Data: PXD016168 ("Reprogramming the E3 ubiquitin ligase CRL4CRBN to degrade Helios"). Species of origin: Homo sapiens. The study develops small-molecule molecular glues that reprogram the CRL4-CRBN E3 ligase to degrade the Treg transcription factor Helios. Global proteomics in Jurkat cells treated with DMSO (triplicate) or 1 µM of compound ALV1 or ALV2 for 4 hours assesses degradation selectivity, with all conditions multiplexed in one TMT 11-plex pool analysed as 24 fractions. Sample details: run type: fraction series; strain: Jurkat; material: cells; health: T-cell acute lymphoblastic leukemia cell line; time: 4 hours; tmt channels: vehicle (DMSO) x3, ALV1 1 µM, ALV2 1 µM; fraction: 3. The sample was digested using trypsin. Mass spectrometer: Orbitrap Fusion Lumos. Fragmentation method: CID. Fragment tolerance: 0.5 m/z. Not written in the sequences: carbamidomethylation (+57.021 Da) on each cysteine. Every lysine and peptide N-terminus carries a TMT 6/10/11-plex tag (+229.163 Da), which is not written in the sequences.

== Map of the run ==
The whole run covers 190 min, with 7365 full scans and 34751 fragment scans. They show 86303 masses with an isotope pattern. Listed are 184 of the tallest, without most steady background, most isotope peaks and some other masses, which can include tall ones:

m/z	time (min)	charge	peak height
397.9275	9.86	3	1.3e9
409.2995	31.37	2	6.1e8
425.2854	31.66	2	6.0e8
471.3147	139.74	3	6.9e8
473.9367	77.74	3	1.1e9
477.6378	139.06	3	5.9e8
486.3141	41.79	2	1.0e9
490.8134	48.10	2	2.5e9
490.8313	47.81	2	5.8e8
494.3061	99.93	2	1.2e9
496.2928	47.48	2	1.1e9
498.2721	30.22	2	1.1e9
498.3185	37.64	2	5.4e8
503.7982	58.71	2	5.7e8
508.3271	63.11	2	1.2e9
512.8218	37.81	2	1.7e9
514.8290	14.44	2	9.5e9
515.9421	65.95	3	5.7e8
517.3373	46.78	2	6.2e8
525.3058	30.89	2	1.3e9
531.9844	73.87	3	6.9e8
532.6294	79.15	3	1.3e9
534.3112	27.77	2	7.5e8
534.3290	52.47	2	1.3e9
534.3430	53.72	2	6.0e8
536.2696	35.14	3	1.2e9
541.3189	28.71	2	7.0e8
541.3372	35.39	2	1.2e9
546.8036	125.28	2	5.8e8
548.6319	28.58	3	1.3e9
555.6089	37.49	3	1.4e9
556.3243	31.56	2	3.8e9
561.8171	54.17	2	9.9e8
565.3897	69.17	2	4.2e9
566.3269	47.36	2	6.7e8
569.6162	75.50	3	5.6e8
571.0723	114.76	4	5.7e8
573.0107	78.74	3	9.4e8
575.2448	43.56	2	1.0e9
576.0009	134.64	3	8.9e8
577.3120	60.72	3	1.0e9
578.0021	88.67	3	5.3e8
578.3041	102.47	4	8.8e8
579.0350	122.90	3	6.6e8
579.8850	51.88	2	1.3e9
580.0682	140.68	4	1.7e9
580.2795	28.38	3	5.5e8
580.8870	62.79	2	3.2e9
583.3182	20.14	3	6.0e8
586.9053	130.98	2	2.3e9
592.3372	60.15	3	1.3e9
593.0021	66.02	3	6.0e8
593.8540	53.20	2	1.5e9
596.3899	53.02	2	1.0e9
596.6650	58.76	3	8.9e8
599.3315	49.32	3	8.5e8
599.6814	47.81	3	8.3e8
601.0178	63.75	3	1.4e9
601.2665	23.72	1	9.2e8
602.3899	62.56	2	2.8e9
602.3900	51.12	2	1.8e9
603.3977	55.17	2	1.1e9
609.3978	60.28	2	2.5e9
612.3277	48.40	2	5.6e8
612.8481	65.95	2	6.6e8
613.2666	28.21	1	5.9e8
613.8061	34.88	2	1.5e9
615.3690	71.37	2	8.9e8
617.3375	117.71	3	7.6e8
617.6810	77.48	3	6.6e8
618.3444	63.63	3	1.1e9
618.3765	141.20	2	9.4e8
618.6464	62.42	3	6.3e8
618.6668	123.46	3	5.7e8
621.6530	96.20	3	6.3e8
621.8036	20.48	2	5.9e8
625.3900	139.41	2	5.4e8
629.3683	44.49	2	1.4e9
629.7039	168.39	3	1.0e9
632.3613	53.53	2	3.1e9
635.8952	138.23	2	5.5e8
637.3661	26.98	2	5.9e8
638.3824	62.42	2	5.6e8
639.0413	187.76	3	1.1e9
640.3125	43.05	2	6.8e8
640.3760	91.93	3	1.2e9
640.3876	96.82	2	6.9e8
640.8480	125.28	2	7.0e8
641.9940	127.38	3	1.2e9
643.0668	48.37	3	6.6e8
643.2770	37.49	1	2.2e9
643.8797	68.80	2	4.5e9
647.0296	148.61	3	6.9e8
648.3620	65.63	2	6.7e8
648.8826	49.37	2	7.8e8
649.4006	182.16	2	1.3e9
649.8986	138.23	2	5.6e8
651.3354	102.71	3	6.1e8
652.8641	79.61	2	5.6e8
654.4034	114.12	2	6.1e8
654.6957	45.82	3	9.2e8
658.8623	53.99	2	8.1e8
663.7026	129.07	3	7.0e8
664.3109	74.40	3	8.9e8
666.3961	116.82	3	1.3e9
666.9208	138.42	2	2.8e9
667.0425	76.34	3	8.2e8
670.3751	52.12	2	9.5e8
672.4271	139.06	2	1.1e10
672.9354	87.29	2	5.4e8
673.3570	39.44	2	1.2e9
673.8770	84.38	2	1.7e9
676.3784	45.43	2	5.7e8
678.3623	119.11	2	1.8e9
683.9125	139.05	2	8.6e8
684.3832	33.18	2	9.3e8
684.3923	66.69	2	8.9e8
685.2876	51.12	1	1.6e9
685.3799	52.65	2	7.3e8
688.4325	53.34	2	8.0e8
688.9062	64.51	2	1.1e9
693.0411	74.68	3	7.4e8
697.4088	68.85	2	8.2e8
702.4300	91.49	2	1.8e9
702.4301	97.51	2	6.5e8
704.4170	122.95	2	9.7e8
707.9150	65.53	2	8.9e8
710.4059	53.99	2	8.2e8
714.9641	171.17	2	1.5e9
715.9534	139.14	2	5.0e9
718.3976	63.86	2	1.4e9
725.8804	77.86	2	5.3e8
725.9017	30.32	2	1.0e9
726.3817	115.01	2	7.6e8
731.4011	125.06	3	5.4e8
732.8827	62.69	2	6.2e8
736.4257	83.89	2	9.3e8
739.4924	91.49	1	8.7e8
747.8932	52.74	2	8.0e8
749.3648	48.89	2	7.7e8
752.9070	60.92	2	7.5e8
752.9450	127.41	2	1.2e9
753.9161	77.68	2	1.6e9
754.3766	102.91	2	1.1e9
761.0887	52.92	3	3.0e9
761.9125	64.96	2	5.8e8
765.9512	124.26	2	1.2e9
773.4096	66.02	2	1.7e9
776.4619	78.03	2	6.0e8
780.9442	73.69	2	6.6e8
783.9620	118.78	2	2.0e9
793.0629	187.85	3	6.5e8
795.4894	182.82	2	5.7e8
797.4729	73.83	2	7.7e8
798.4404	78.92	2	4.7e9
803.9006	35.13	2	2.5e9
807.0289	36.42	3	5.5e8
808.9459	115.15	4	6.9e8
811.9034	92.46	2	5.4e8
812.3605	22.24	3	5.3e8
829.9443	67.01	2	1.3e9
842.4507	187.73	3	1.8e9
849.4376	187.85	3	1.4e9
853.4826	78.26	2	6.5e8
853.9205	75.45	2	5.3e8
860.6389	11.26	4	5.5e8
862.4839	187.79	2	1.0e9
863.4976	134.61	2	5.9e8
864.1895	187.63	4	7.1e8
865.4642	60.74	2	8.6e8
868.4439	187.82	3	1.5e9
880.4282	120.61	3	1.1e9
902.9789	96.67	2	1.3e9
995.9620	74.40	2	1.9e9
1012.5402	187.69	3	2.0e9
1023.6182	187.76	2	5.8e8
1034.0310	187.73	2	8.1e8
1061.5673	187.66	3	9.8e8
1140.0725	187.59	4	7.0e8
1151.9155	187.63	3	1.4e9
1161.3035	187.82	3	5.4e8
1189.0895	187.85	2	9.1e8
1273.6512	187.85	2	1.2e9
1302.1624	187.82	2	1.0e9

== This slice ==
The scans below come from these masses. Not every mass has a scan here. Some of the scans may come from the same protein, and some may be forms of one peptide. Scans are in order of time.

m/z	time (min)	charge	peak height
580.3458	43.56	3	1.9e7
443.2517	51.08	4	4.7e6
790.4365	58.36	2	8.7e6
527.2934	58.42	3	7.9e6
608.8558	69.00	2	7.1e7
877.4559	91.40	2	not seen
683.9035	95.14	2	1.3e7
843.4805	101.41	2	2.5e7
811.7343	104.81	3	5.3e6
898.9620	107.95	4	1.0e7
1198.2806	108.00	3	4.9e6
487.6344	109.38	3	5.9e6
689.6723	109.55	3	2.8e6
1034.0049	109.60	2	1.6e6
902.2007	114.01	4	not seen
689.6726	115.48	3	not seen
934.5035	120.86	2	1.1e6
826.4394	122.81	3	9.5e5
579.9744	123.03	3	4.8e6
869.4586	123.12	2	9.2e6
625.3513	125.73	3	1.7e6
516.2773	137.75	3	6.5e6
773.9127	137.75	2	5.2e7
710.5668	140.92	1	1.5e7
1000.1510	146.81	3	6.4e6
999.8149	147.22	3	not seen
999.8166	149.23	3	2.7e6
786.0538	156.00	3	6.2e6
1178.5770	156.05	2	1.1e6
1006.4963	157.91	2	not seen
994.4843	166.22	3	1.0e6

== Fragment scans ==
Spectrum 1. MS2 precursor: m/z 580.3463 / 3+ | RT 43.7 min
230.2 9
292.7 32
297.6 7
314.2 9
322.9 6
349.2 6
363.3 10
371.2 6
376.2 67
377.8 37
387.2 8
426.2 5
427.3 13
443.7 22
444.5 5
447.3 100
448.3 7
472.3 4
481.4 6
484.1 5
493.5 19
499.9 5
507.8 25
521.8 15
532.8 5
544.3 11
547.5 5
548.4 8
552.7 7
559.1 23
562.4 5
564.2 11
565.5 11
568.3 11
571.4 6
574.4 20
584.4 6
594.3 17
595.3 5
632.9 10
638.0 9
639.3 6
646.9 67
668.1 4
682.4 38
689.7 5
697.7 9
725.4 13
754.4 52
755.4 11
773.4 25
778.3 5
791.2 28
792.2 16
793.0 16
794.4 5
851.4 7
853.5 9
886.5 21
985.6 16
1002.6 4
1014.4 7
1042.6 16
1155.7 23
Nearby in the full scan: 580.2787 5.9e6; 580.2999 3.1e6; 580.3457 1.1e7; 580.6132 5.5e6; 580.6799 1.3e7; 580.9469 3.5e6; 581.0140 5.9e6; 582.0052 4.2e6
Sequences that fit:
1) DAQTQLVGLHAK: 0.99
Matched peaks: 376.2 y1; 447.3 y2; 584.4 y3; 292.7 y3 2+; 349.2 y4 2+; 754.4 y5; 377.8 y5 2+; 853.5 y6; 427.3 y6 2+; 484.1 y7 2+; 544.3 b3; 773.4 b5; 886.5 b6; 443.7 b6 2+; 985.6 b7; 493.5 b7 2+; 1042.6 b8; 521.8 b8 2+; 1155.7 b9; 646.9 b10 2+; 682.4 b11 2+; 638.0 b10-H2O 2+; 574.4 precursor-H2O 3+; 448.3 y2 isotope

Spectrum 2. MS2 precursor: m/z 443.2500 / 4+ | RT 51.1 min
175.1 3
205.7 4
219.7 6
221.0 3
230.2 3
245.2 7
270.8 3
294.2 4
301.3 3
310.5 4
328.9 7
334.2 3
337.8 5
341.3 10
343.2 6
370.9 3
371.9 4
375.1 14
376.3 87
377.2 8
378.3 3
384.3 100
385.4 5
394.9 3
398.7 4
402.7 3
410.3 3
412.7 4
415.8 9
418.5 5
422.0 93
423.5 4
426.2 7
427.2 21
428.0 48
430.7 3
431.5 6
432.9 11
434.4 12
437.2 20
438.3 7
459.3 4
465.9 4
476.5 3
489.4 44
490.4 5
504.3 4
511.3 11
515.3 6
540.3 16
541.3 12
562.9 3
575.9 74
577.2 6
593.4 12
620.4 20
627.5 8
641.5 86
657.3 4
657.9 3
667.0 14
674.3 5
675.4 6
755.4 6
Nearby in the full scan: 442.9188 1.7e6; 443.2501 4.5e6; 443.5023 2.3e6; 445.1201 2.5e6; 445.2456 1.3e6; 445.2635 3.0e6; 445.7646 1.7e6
Sequences that fit:
1) AHFGIHEEMLK: 0.99
Matched peaks: 376.3 y1; 489.4 y2; 620.4 y3; 375.1 y4 2+; 593.4 y8 2+; 667.0 y9 2+; 301.3 b1; 755.4 b5; 511.3 b7 2+; 341.3 b7 3+; 575.9 b8 2+; 384.3 b8 3+; 641.5 b9 2+; 428.0 b9 3+; 410.3 a2; 377.2 y1 isotope; 490.4 y2 isotope

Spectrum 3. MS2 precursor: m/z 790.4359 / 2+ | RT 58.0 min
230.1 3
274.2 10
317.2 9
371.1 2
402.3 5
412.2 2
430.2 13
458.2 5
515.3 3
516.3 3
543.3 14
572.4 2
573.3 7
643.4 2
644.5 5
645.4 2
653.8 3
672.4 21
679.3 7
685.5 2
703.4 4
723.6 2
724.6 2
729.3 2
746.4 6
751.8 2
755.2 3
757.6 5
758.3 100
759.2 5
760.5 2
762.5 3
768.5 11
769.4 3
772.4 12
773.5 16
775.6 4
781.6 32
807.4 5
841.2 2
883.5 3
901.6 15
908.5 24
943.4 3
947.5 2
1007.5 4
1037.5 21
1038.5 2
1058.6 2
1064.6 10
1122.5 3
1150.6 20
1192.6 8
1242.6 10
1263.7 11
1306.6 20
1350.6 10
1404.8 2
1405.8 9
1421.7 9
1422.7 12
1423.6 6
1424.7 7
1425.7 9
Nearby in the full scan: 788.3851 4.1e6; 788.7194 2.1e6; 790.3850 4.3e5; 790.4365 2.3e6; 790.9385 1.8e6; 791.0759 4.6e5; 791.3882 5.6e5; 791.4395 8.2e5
Sequences that fit:
1) SLLETQYQNVR: 0.99
Matched peaks: 274.2 y2; 516.3 y4; 679.3 y5; 807.4 y6; 908.5 y7; 1037.5 y8; 1150.6 y9; 1263.7 y10; 317.2 b1; 430.2 b2; 543.3 b3; 672.4 b4; 773.5 b5; 901.6 b6; 1064.6 b7; 1192.6 b8; 1306.6 b9; 1405.8 b10; 371.1 y3-NH3; 412.2 b2-H2O; 883.5 b6-H2O; 402.3 a2; 515.3 a3; 644.5 a4; 781.6 precursor-H2O 2+; 1038.5 y8 isotope

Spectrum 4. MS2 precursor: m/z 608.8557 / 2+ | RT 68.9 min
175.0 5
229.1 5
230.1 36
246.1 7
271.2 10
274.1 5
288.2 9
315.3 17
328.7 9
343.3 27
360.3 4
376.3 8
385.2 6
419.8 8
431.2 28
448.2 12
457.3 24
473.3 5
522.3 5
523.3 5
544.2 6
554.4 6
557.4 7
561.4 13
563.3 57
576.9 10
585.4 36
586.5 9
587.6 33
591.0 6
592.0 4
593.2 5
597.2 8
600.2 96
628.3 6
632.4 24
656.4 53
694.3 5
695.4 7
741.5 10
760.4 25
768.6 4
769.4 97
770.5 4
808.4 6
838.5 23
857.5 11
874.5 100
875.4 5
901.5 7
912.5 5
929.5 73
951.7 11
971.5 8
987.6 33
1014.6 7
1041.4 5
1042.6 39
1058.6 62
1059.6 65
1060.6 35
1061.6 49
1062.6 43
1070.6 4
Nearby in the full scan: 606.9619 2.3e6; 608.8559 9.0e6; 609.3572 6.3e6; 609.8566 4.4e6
Sequences that fit:
1) LNQALCLR: 0.99
Matched peaks: 175.0 y1; 288.2 y2; 448.2 y3; 561.4 y4; 632.4 y5; 760.4 y6; 874.5 y7; 343.3 b1; 457.3 b2; 585.4 b3; 656.4 b4; 769.4 b5; 929.5 b6; 1042.6 b7; 271.2 y2-NH3; 431.2 y3-NH3; 544.2 y4-NH3; 857.5 y7-NH3; 912.5 b6-NH3; 315.3 a1; 557.4 a3; 741.5 a5; 901.5 a6; 1014.6 a7; 600.2 precursor-H2O 2+; 586.5 b3 isotope; 770.5 b5 isotope; 875.4 y7 isotope

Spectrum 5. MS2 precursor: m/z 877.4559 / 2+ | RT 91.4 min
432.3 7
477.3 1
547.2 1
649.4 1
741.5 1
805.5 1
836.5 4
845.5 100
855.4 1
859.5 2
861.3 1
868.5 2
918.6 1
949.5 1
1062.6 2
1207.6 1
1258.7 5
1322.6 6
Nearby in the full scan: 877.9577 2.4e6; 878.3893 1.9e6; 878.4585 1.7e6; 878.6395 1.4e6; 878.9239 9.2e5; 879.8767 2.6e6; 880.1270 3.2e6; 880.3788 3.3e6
Sequences that fit:
1) TTM[+15.9949]ILLCEDGSLR: 0.99
Matched peaks: 836.5 y7; 805.5 b5; 918.6 b6; 1207.6 b8; 868.5 precursor-H2O 2+

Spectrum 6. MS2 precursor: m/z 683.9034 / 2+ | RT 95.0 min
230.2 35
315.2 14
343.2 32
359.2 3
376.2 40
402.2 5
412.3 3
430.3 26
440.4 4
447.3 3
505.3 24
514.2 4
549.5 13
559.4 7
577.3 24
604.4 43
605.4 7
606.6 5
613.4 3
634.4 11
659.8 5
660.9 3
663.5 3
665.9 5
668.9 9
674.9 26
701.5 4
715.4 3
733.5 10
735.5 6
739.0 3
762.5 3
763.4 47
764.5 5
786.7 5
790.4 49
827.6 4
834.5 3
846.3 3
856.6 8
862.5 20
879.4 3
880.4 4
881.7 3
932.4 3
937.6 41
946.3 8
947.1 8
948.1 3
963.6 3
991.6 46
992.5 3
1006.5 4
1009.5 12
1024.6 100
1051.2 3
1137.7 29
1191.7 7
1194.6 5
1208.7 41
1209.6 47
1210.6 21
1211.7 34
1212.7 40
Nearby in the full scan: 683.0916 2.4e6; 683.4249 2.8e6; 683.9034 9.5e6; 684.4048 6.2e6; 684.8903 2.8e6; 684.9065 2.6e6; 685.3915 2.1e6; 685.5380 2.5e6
Sequences that fit:
1) LSFGEVEK: 0.99
Matched peaks: 376.2 y1; 505.3 y2; 604.4 y3; 733.5 y4; 790.4 y5; 937.6 y6; 1024.6 y7; 343.2 b1; 430.3 b2; 577.3 b3; 634.4 b4; 763.4 b5; 862.5 b6; 991.6 b7; 359.2 y1-NH3; 715.4 y4-H2O; 1006.5 y7-H2O; 412.3 b2-H2O; 559.4 b3-H2O; 315.2 a1; 402.2 a2; 549.5 a3; 735.5 a5; 834.5 a6; 963.6 a7; 674.9 precursor-H2O 2+; 605.4 y3 isotope; 764.5 b5 isotope; 992.5 b7 isotope

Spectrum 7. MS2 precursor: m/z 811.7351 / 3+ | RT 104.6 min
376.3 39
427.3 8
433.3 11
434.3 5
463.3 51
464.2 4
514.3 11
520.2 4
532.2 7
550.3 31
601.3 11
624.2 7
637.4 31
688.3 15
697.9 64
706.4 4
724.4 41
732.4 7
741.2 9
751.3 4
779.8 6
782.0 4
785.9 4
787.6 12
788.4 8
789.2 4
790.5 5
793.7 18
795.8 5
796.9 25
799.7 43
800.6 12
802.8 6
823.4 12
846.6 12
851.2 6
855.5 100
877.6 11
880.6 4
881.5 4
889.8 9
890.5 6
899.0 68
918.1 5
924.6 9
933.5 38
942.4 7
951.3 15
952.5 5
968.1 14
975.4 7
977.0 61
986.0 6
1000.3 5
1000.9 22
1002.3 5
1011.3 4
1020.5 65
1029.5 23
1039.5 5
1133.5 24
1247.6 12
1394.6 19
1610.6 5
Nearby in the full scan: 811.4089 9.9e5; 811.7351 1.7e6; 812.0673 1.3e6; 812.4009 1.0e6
Sequences that fit:
1) IEGDCESLNFSEVSSSSK: 0.99
Matched peaks: 376.3 y1; 463.3 y2; 550.3 y3; 637.4 y4; 724.4 y5; 823.4 y6; 1039.5 y8; 1133.5 b8; 1247.6 b9; 1394.6 b10; 697.9 b10 2+; 741.2 b11 2+; 1610.6 b12; 855.5 b13 2+; 899.0 b14 2+; 942.4 b15 2+; 986.0 b16 2+; 1029.5 b17 2+; 532.2 y3-H2O; 706.4 y5-H2O; 732.4 b11-H2O 2+; 796.9 b12-H2O 2+; 846.6 b13-H2O 2+; 889.8 b14-H2O 2+; 977.0 b16-H2O 2+; 933.5 b6 or b15-H2O 2+; 1020.5 b7 or b17-H2O 2+; 464.2 y2 isotope

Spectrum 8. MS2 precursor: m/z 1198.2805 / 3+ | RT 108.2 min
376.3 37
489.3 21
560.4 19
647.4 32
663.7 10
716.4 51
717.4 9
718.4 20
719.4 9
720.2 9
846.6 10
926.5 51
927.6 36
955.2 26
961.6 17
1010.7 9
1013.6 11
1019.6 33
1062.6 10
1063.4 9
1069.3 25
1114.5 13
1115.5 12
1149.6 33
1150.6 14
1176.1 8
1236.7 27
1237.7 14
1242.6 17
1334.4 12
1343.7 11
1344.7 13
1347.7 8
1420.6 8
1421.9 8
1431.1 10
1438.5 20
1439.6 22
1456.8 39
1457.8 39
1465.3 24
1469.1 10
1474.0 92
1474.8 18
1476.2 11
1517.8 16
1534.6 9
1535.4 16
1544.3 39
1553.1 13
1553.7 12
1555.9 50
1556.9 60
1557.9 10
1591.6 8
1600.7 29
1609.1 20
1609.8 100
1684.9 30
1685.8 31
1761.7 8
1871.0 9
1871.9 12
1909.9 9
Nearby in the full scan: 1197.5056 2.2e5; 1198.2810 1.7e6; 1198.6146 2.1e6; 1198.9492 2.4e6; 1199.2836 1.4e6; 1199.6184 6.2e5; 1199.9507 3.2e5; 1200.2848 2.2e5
Sequences that fit:
1) TVASQPISTQTLVEGENDEQSSTDQASAIK: 0.99
Matched peaks: 376.3 y1; 489.3 y2; 560.4 y3; 647.4 y4; 718.4 y5; 846.6 y6; 961.6 y7; 1062.6 y8; 1149.6 y9; 1236.7 y10; 955.2 y16 2+; 1019.6 y17 2+; 1069.3 y18 2+; 1176.1 y20 2+; 1334.4 y23 2+; 1439.6 y25 2+; 716.4 b5; 1013.6 b8; 1114.5 b9; 1242.6 b10; 1343.7 b11; 1456.8 b12; 1555.9 b13; 1684.9 b14; 1871.0 b16; 1438.5 b25 2+; 1474.0 b26 2+; 1553.1 b28 2+; 1609.8 b29 2+; 1347.7 y11-NH3; 1010.7 y17-H2O 2+; 926.5 b7 or y15 2+; 717.4 b5 isotope; 719.4 y5 isotope; 1150.6 y9 isotope; 1237.7 y10 isotope; 1457.8 b12 isotope; 1685.8 b14 isotope; 1871.9 b16 isotope

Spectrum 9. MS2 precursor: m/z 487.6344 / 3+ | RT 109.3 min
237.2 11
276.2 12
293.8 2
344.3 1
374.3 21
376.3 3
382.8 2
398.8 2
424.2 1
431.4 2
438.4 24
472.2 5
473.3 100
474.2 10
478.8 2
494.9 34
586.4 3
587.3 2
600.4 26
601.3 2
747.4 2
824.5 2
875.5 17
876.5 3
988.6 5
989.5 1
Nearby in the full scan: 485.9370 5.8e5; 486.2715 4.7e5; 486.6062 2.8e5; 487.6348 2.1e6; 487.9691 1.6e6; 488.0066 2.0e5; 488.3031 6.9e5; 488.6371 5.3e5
Sequences that fit:
1) MLLSSNIPK: 0.99
Matched peaks: 376.3 y1; 473.3 y2; 237.2 y2 2+; 586.4 y3; 293.8 y3 2+; 875.5 b6; 988.6 b7; 876.5 b6 isotope; 989.5 b7 isotope

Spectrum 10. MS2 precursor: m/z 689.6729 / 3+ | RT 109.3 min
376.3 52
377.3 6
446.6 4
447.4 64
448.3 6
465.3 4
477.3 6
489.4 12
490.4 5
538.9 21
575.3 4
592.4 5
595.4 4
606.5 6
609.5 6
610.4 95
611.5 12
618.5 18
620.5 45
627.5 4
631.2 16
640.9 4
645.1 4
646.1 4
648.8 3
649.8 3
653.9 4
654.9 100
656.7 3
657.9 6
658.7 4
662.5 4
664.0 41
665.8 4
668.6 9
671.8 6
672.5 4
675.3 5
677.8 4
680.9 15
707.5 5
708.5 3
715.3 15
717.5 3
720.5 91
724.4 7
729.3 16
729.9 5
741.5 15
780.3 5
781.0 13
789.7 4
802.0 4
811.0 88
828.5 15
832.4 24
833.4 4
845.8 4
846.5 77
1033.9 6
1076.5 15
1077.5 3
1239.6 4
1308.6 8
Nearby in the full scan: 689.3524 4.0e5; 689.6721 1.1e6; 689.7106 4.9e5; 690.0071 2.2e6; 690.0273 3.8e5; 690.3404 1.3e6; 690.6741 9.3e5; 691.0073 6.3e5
Sequences that fit:
1) LMNEDPM[+15.9949]YSMYAK: 0.99
Matched peaks: 376.3 y1; 447.4 y2; 610.4 y3; 741.5 y4; 828.5 y5; 618.5 y8 2+; 717.5 b4; 832.4 b5; 465.3 b6 2+; 1076.5 b7; 538.9 b7 2+; 1239.6 b8; 620.5 b8 2+; 664.0 b9 2+; 729.3 b10 2+; 811.0 b11 2+; 846.5 b12 2+; 592.4 y3-H2O; 724.4 y4-NH3; 654.9 b9-H2O 2+; 720.5 b10-H2O 2+; 377.3 y1 isotope; 448.3 y2 isotope; 611.5 y3 isotope; 833.4 b5 isotope; 1077.5 b7 isotope

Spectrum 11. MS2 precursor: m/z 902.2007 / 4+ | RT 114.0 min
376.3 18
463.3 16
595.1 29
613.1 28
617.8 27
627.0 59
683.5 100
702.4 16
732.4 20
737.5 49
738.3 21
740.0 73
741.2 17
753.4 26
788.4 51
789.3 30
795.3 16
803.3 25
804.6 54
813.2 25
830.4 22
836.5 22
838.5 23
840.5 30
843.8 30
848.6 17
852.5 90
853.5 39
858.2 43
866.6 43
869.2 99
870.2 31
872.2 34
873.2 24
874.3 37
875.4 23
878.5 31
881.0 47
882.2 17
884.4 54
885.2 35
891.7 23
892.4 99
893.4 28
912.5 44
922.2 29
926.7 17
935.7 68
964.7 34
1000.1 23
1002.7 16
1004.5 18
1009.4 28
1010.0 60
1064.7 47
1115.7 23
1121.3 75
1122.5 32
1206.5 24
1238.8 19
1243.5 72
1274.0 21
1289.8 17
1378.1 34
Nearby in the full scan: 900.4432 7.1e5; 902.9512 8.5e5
Sequences that fit:
1) PIFQESPSHLLEESPPNPCSEQLHCSK: 0.99
Matched peaks: 376.3 y1; 463.3 y2; 595.1 y13 3+; 935.7 y14 2+; 1000.1 y15 2+; 1064.7 y16 2+; 1121.3 y17 2+; 1289.8 y20 2+; 964.7 y23 3+; 1115.7 b8; 627.0 b9 2+; 683.5 b10 2+; 740.0 b11 2+; 804.6 b12 2+; 869.2 b13 2+; 912.5 b14 2+; 1009.4 b16 2+; 1238.8 b20 2+; 926.7 y14-H2O 2+; 892.4 y13 2+ or y21 3+

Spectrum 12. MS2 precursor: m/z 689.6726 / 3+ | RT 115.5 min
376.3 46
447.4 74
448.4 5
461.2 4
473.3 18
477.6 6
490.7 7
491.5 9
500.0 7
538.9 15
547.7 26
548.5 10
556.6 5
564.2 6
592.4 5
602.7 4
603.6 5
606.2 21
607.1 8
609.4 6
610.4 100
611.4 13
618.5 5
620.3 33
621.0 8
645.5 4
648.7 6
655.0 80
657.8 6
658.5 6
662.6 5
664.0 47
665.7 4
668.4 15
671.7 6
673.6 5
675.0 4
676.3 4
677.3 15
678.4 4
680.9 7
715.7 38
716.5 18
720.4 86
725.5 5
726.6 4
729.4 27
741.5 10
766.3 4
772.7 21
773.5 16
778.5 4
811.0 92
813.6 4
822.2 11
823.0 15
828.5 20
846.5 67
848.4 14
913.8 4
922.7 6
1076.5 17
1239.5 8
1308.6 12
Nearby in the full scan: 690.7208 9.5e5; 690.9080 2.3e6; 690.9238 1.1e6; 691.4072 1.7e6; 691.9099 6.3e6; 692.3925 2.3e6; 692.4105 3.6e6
The same precursor as scan 10, but 6 min later. A modification may sit on another residue here, which would move the fragments between the two sites. The peaks in common include that scan's b10 2+, b11 2+, b12 2+, y1, y2, y3, y4 and y5.
Sequences that fit:
1) LM[+15.9949]NEDPMYSMYAK: 0.98
Matched peaks: 376.3 y1; 447.4 y2; 610.4 y3; 741.5 y4; 828.5 y5; 848.4 b5; 473.3 b6 2+; 1076.5 b7; 538.9 b7 2+; 1239.5 b8; 620.3 b8 2+; 664.0 b9 2+; 729.4 b10 2+; 811.0 b11 2+; 846.5 b12 2+; 592.4 y3-H2O; 1308.6 b9-H2O; 655.0 b9-H2O 2+; 720.4 b10-H2O 2+; 448.4 y2 isotope; 611.4 y3 isotope

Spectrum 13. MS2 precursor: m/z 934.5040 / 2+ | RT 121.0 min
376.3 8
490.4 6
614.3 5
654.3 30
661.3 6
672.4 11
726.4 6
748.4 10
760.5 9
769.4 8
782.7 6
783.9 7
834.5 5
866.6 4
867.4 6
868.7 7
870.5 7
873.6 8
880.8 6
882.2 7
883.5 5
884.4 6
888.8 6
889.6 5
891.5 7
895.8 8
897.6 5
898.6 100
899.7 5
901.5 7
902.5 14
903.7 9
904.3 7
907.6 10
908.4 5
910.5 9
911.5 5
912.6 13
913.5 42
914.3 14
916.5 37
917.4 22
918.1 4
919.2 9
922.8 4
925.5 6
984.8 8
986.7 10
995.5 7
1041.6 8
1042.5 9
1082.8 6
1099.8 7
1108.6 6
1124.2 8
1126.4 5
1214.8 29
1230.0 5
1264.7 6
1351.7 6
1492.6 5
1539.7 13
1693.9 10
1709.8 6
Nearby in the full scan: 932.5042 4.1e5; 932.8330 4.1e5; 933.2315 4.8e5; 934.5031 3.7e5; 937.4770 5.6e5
Sequences that fit:
1) VTSSGVLLLDNYSDR: 0.99
Matched peaks: 654.3 y5; 769.4 y6; 995.5 y8; 1108.6 y9; 1264.7 y11; 1351.7 y12; 1539.7 y14; 661.3 b5; 760.5 b6; 873.6 b7; 986.7 b8; 1099.8 b9; 1214.8 b10; 1693.9 b14; 925.5 precursor-H2O 2+

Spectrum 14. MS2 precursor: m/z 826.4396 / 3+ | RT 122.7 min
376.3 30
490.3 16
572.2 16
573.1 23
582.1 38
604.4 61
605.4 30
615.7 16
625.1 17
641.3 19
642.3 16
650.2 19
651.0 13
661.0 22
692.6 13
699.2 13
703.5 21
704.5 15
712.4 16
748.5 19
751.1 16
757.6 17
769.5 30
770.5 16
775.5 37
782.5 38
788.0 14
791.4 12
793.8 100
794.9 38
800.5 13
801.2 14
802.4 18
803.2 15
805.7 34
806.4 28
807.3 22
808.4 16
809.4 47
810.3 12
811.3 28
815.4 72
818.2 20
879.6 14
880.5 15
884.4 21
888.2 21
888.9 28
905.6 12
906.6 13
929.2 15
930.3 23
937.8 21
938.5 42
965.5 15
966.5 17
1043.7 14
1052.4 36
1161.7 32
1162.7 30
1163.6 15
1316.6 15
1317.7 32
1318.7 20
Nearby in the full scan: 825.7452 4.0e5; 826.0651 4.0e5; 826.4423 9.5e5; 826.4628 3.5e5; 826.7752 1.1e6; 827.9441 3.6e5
Sequences that fit:
1) LGLQEGSNNSSPVDFVNNK: 0.99
Matched peaks: 376.3 y1; 490.3 y2; 604.4 y3; 703.5 y4; 965.5 y6; 1161.7 y8; 625.1 y9 2+; 782.5 y12 2+; 641.3 b4; 572.2 b9 2+; 1316.6 b11; 888.2 b15 2+; 937.8 b16 2+; 809.4 b6-H2O; 805.7 b14-H2O 2+; 605.4 y3 isotope; 810.3 b6-H2O isotope

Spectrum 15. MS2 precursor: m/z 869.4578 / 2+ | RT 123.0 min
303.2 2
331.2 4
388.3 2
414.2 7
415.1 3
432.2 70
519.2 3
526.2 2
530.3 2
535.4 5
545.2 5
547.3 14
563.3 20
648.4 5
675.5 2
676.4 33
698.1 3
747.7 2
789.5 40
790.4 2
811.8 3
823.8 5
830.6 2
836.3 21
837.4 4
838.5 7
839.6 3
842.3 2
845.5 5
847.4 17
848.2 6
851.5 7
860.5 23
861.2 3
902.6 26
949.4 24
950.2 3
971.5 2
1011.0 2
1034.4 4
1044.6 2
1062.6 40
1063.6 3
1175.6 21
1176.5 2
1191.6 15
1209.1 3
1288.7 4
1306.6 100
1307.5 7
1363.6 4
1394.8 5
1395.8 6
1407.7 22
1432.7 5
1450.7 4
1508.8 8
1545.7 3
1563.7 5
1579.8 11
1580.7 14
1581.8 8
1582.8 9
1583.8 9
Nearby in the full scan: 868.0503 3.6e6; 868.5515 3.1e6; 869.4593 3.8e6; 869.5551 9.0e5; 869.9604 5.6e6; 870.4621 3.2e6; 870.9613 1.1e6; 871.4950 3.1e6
Relative to scan 5, the neutral mass is about 16.00 Da lighter. Recurring here: that scan's y7. Moved by the same mass: that scan's b5 to 789.5, b6 to 902.6, b8 to 1191.6.
Sequences that fit:
1) TTMILLCEDGSLR: 0.99
Matched peaks: 547.3 y5; 836.3 y7; 949.4 y8; 1175.6 y10; 1306.6 y11; 1407.7 y12; 331.2 b1; 563.3 b3; 789.5 b5; 902.6 b6; 1191.6 b8; 1363.6 b10; 1450.7 b11; 1563.7 b12; 530.3 y5-NH3; 545.2 b3-H2O; 1432.7 b11-H2O; 1545.7 b12-H2O; 303.2 a1; 535.4 a3; 648.4 a4; 432.2 y4 or b2; 676.4 b4 or y6; 1062.6 y9 or b7; 860.5 precursor-H2O 2+; 790.4 b5 isotope; 837.4 y7 isotope; 950.2 y8 isotope; 1176.5 y10 isotope; 1307.5 y11 isotope

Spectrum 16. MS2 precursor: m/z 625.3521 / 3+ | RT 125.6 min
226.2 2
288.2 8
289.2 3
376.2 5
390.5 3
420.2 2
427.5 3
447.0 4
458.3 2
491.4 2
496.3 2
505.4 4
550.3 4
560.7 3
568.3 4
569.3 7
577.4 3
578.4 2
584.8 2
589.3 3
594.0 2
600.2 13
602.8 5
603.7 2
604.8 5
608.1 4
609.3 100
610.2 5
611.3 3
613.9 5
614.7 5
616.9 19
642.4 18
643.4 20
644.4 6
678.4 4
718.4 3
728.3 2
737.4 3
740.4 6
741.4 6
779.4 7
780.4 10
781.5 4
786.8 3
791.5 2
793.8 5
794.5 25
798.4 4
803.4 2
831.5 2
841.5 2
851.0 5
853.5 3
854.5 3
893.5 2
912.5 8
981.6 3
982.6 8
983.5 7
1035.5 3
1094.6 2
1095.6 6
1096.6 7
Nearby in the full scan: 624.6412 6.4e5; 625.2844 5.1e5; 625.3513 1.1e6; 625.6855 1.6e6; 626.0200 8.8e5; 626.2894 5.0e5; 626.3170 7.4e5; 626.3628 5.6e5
Sequences that fit:
1) ALYYLQ[+0.9840]IHPQELR: 0.45
2) ALYYLQIHPQ[+0.9840]ELR: 0.35
3) another sequence or form: 0.20
The site of the modification is ambiguous.
Matched peaks (top candidate): 288.2 y2; 642.4 y5; 779.4 y6; 577.4 b3; 740.4 b4; 853.5 b5; 982.6 b6; 1095.6 b7; 616.9 b8 2+; 983.5 b6 isotope

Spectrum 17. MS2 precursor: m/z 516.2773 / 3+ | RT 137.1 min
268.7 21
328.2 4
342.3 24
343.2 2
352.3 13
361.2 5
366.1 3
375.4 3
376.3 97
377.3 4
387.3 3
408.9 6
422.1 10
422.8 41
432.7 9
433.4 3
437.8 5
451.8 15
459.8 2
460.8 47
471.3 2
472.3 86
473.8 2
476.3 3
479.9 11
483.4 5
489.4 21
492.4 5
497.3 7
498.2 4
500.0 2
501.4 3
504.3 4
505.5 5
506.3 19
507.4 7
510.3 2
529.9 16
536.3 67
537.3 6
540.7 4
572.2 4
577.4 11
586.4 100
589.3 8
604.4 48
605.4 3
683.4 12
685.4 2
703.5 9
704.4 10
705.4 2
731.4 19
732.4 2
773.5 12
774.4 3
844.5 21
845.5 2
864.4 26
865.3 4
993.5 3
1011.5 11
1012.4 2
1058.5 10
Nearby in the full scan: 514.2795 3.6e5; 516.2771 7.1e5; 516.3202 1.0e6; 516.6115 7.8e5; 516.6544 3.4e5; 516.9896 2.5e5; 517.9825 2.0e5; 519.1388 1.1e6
Sequences that fit:
1) VFLDCFCK: 0.99
Matched peaks: 376.3 y1; 536.3 y2; 268.7 y2 2+; 683.4 y3; 342.3 y3 2+; 422.1 y4 2+; 479.9 y5 2+; 476.3 b2; 589.3 b3; 704.4 b4; 864.4 b5; 432.7 b5 2+; 1011.5 b6; 506.3 b6 2+; 586.4 b7 2+; 993.5 b6-H2O; 577.4 b7-H2O 2+; 377.3 y1 isotope; 537.3 y2 isotope; 705.4 b4 isotope; 865.3 b5 isotope; 1012.4 b6 isotope

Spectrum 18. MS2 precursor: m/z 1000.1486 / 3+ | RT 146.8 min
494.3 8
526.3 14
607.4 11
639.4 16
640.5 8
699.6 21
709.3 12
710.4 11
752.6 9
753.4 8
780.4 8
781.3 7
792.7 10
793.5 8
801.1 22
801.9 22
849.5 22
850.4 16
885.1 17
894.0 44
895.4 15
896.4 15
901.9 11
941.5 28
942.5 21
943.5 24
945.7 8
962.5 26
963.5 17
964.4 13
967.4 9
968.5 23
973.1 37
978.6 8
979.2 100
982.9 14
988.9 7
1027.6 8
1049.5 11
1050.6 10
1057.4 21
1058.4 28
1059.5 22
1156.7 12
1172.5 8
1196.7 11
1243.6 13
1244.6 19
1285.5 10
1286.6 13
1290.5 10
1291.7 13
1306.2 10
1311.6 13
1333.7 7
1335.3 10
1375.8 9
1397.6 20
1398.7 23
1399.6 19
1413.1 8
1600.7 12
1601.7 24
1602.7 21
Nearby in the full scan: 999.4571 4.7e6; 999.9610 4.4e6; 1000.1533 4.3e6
Sequences that fit:
1) TYINQLSM[+15.9949]NSPEMSECDILHTLR with an M+1 precursor: 0.55
2) TYINQLSM[+15.9949]N[+0.9840]SPEMSECDILHTLR: 0.25
3) another sequence or form: 0.20
Deamidation and a 13C precursor both add about 1 Da.
Matched peaks (top candidate): 526.3 y4; 639.4 y5; 1027.6 y8; 1156.7 y9; 1243.6 y10; 1600.7 y13; 801.1 y13 2+; 901.9 y15 2+; 494.3 b2; 607.4 b3; 849.5 b5; 962.5 b6; 1049.5 b7; 1196.7 b8; 1397.6 b10; 752.6 y6 or y12 2+; 640.5 y5 isotope; 963.5 b6 isotope

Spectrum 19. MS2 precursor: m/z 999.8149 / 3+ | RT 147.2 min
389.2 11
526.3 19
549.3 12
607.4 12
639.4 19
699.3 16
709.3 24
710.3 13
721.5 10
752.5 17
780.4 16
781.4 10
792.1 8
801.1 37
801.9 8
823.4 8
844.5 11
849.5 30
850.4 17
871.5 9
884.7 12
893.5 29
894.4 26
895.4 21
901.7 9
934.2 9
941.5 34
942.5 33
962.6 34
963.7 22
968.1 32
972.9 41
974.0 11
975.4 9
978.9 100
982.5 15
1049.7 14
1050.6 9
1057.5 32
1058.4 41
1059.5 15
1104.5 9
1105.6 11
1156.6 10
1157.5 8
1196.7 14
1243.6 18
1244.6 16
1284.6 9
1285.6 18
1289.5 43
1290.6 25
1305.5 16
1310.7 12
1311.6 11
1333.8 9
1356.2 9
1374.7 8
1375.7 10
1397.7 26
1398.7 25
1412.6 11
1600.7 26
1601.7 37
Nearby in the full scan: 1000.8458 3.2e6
Sequences that fit:
1) TYINQLSM[+15.9949]NSPEMSECDILHTLR: 0.99
Matched peaks: 389.2 y3; 526.3 y4; 639.4 y5; 1156.6 y9; 1243.6 y10; 1374.7 y11; 1600.7 y13; 801.1 y13 2+; 844.5 y14 2+; 901.7 y15 2+; 975.4 y16 2+; 607.4 b3; 721.5 b4; 849.5 b5; 962.6 b6; 1049.7 b7; 1196.7 b8; 1310.7 b9; 1397.7 b10; 1412.6 b22 2+; 752.5 y6 or y12 2+; 850.4 b5 isotope; 963.7 b6 isotope; 1050.6 b7 isotope; 1157.5 y9 isotope; 1244.6 y10 isotope; 1311.6 b9 isotope; 1398.7 b10 isotope

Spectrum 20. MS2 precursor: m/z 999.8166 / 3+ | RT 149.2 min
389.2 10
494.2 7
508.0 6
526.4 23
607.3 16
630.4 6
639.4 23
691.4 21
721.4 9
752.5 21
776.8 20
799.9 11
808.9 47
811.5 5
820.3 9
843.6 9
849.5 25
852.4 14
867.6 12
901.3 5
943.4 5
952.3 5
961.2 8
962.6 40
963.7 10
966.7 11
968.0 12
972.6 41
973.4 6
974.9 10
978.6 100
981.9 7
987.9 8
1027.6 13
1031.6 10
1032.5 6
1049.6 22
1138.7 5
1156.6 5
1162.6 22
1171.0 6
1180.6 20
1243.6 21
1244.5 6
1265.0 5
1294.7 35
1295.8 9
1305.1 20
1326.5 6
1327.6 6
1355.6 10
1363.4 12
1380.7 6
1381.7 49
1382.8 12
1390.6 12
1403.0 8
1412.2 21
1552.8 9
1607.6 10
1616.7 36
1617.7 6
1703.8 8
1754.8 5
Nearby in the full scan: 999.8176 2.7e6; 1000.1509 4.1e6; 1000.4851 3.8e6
Same precursor as scan 19, but 2 min later. A modification may sit on another residue here, which would move the fragments between the two sites. Shared peaks include that scan's b7, b22 2+, y3, y4, y5, y9, y10 and y16 2+.
Sequences that fit:
1) TYINQLSMNSPEM[+15.9949]SECDILHTLR: 0.99
Matched peaks: 389.2 y3; 526.4 y4; 639.4 y5; 752.5 y6; 867.6 y7; 1027.6 y8; 1156.6 y9; 1243.6 y10; 1390.6 y11; 1616.7 y13; 808.9 y13 2+; 1703.8 y14; 852.4 y14 2+; 974.9 y16 2+; 494.2 b2; 607.3 b3; 721.4 b4; 849.5 b5; 962.6 b6; 1049.6 b7; 1294.7 b9; 1381.7 b10; 691.4 b10 2+; 1754.8 b13; 1305.1 b20 2+; 1355.6 b21 2+; 1412.2 b22 2+; 1138.7 y9-H2O; 799.9 y13-H2O 2+; 843.6 y14-H2O 2+; 1031.6 b7-H2O; 1162.6 b8-H2O; 1171.0 b18-H2O 2+; 963.7 b6 isotope; 1244.5 y10 isotope; 1295.8 b9 isotope; 1382.8 b10 isotope; 1617.7 y13 isotope

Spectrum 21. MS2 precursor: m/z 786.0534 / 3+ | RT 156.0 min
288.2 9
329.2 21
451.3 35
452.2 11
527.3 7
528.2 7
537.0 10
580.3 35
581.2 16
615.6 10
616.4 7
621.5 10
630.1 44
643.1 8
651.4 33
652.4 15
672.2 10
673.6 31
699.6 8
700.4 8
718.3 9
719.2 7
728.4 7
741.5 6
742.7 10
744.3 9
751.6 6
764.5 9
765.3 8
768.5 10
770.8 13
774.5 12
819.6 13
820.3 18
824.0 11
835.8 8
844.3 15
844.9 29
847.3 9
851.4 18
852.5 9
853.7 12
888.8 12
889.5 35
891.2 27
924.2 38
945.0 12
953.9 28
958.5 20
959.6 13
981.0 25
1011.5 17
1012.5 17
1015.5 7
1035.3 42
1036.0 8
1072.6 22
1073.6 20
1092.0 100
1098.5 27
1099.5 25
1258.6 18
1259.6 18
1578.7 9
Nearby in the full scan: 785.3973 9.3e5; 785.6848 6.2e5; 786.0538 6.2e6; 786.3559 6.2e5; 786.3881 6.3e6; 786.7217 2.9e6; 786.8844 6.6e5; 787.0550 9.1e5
Sequences that fit:
1) VPTSNTEGGWSCSLAEYIR: 0.99
Matched peaks: 288.2 y2; 451.3 y3; 580.3 y4; 651.4 y5; 764.5 y6; 851.4 y7; 1011.5 y8; 1098.5 y9; 643.1 y10 2+; 699.6 y12 2+; 329.2 b1; 527.3 b3; 728.4 b5; 958.5 b7; 1015.5 b8; 1072.6 b9; 537.0 b9 2+; 1258.6 b10; 630.1 b10 2+; 673.6 b11 2+; 853.7 b14 2+; 888.8 b15 2+; 953.9 b16 2+; 1035.3 b17 2+; 744.3 b12-H2O 2+; 452.2 y3 isotope; 581.2 y4 isotope; 652.4 y5 isotope; 852.5 y7 isotope; 959.6 b7 isotope

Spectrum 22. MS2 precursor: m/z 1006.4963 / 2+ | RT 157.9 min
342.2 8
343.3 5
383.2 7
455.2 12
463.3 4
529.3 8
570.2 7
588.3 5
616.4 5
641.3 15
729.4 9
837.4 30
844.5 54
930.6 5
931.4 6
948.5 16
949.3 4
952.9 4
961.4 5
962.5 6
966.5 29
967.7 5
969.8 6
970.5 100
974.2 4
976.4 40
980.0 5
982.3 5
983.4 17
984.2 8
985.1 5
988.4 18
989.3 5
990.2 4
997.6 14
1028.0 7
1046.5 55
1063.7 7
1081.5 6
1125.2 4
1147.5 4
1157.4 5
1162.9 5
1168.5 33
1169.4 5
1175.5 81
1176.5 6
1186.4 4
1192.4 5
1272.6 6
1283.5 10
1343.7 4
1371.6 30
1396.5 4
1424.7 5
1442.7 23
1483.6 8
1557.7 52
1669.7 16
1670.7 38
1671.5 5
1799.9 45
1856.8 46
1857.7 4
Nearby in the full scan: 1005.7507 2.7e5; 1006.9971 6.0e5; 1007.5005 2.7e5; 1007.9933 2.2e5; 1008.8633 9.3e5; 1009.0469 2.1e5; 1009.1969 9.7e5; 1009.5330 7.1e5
Sequences that fit:
1) LWSLDSDEPVADIEGH: 0.99
Matched peaks: 342.2 y3; 455.2 y4; 570.2 y5; 641.3 y6; 837.4 y8; 966.5 y9; 1081.5 y10; 1168.5 y11; 1283.5 y12; 1396.5 y13; 1483.6 y14; 1669.7 y15; 343.3 b1; 529.3 b2; 616.4 b3; 729.4 b4; 844.5 b5; 931.4 b6; 1046.5 b7; 1175.5 b8; 1272.6 b9; 1371.6 b10; 1442.7 b11; 1557.7 b12; 1670.7 b13; 1799.9 b14; 1856.8 b15; 948.5 y9-H2O; 1157.4 b8-H2O; 1424.7 b11-H2O; 588.3 a3; 1147.5 a8; 1343.7 a10; 997.6 precursor-H2O 2+; 949.3 y9-H2O isotope; 967.7 y9 isotope; 1169.4 y11 isotope; 1176.5 b8 isotope; 1671.5 b13 isotope; 1857.7 b15 isotope

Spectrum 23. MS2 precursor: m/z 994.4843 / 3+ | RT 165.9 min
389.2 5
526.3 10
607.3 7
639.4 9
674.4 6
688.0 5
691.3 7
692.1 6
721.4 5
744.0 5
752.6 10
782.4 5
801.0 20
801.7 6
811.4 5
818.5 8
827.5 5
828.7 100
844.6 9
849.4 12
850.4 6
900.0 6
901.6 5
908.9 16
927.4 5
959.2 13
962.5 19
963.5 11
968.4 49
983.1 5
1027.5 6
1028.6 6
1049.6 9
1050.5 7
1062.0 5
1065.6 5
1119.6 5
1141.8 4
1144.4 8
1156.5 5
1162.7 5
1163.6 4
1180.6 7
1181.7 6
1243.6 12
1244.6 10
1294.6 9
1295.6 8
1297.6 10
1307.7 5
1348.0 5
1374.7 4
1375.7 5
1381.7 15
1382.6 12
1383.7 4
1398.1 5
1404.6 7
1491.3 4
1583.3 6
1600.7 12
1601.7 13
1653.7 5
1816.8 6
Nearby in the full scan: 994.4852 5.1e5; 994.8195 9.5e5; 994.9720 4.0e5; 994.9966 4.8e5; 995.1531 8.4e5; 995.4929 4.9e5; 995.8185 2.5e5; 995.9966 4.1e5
Compared with scan 19, the neutral mass is about 15.99 Da lighter. The peaks in common include scan 19's y5, y9, y10, y11, y13, y13 2+, y14 2+ and y15 2+. Moved by the same mass: that scan's b8 to 1180.6, b9 to 1294.6, b10 to 1381.7.
Sequences that fit:
1) TYINQLSMNSPEMSECDILHTLR: 0.99
Matched peaks: 389.2 y3; 526.3 y4; 639.4 y5; 1027.5 y8; 1156.5 y9; 1243.6 y10; 1374.7 y11; 688.0 y11 2+; 1600.7 y13; 801.0 y13 2+; 844.6 y14 2+; 901.6 y15 2+; 607.3 b3; 721.4 b4; 849.4 b5; 962.5 b6; 1049.6 b7; 1180.6 b8; 1294.6 b9; 1381.7 b10; 1162.7 b8-H2O; 752.6 y6 or y12 2+; 850.4 b5 isotope; 963.5 b6 isotope; 1050.5 b7 isotope; 1181.7 b8 isotope; 1295.6 b9 isotope; 1382.6 b10 isotope; 1601.7 y13 isotope

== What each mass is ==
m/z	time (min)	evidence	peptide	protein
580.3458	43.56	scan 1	DAQTQLVGLHAK	SPAG5
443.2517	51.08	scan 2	AHFGIHEEMLK	PRMT1 (or a close relative)
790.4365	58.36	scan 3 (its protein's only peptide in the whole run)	SLLETQYQNVR	NAA80 (rests on one peptide)
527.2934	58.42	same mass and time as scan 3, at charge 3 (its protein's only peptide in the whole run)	SLLETQYQNVR	NAA80 (rests on one peptide)
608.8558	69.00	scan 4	LNQALCLR	SPAG5
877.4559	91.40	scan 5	TTM[+15.9949]ILLCEDGSLR	UBR4
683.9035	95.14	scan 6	LSFGEVEK	UBR4
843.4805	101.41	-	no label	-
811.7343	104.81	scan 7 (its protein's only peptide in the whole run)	IEGDCESLNFSEVSSSSK	ELK4 (rests on one peptide)
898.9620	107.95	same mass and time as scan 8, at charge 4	TVASQPISTQTLVEGENDEQSSTDQASAIK	UBR4
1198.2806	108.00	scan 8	TVASQPISTQTLVEGENDEQSSTDQASAIK	UBR4
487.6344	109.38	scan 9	MLLSSNIPK	PDE4D (or a close relative)
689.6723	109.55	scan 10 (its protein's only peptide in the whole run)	LMNEDPM[+15.9949]YSMYAK	STAM (rests on one peptide)
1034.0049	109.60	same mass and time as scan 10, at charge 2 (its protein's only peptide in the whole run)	LMNEDPM[+15.9949]YSMYAK	STAM (rests on one peptide)
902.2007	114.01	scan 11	PIFQESPSHLLEESPPNPCSEQLHCSK	SPAG5
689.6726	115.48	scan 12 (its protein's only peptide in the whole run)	LM[+15.9949]NEDPMYSMYAK	STAM (rests on one peptide)
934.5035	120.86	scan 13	VTSSGVLLLDNYSDR	PDE4D (or a close relative)
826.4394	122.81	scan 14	LGLQEGSNNSSPVDFVNNK	SPAG5
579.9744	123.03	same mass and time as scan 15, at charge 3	TTMILLCEDGSLR	UBR4
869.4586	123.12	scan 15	TTMILLCEDGSLR	UBR4
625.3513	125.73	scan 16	ALYYLQ[+0.9840]IHPQELR (only a guess)	DDB1, if the peptide is right
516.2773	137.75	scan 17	VFLDCFCK	UBR4
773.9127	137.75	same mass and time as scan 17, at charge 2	VFLDCFCK	UBR4
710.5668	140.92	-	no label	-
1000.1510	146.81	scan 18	TYINQLSM[+15.9949]NSPEMSECDILHTLR with an M+1 precursor (uncertain)	UBR4, if the peptide is right
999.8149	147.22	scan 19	TYINQLSM[+15.9949]NSPEMSECDILHTLR	UBR4
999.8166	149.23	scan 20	TYINQLSMNSPEM[+15.9949]SECDILHTLR	UBR4
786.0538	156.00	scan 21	VPTSNTEGGWSCSLAEYIR	UBR4
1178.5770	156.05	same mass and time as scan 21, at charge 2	VPTSNTEGGWSCSLAEYIR	UBR4
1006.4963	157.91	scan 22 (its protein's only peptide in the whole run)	LWSLDSDEPVADIEGH	PRPF4 (rests on one peptide)
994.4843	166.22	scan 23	TYINQLSMNSPEMSECDILHTLR	UBR4

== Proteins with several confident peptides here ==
- Scans 1, 4, 11 and 14: 4 peptides of Sperm-associated antigen 5 (SPAG5, Q96R06). These scans cover residues 56-74, 192-218, 615-626 and 1030-1037 of its 1193 residues.
- Scans 5, 6, 8, 15, 17, 19, 20, 21 and 23: 6 peptides of E3 ubiquitin-protein ligase UBR4 (UBR4, Q5T4S7). These scans cover residues 205-234, 1018-1040, 2228-2240, 4623-4630, 4657-4664 and 5110-5128 of its 5183 residues. Scan 18 may belong here too.
- Scans 9 and 13: 2 peptides of Isoform 5 of 3',5'-cyclic-AMP phosphodiesterase 4D (PDE4D, Q08499-6). These scans cover residues 70-78 and 530-544 of its 745 residues. Each could also come from a close relative.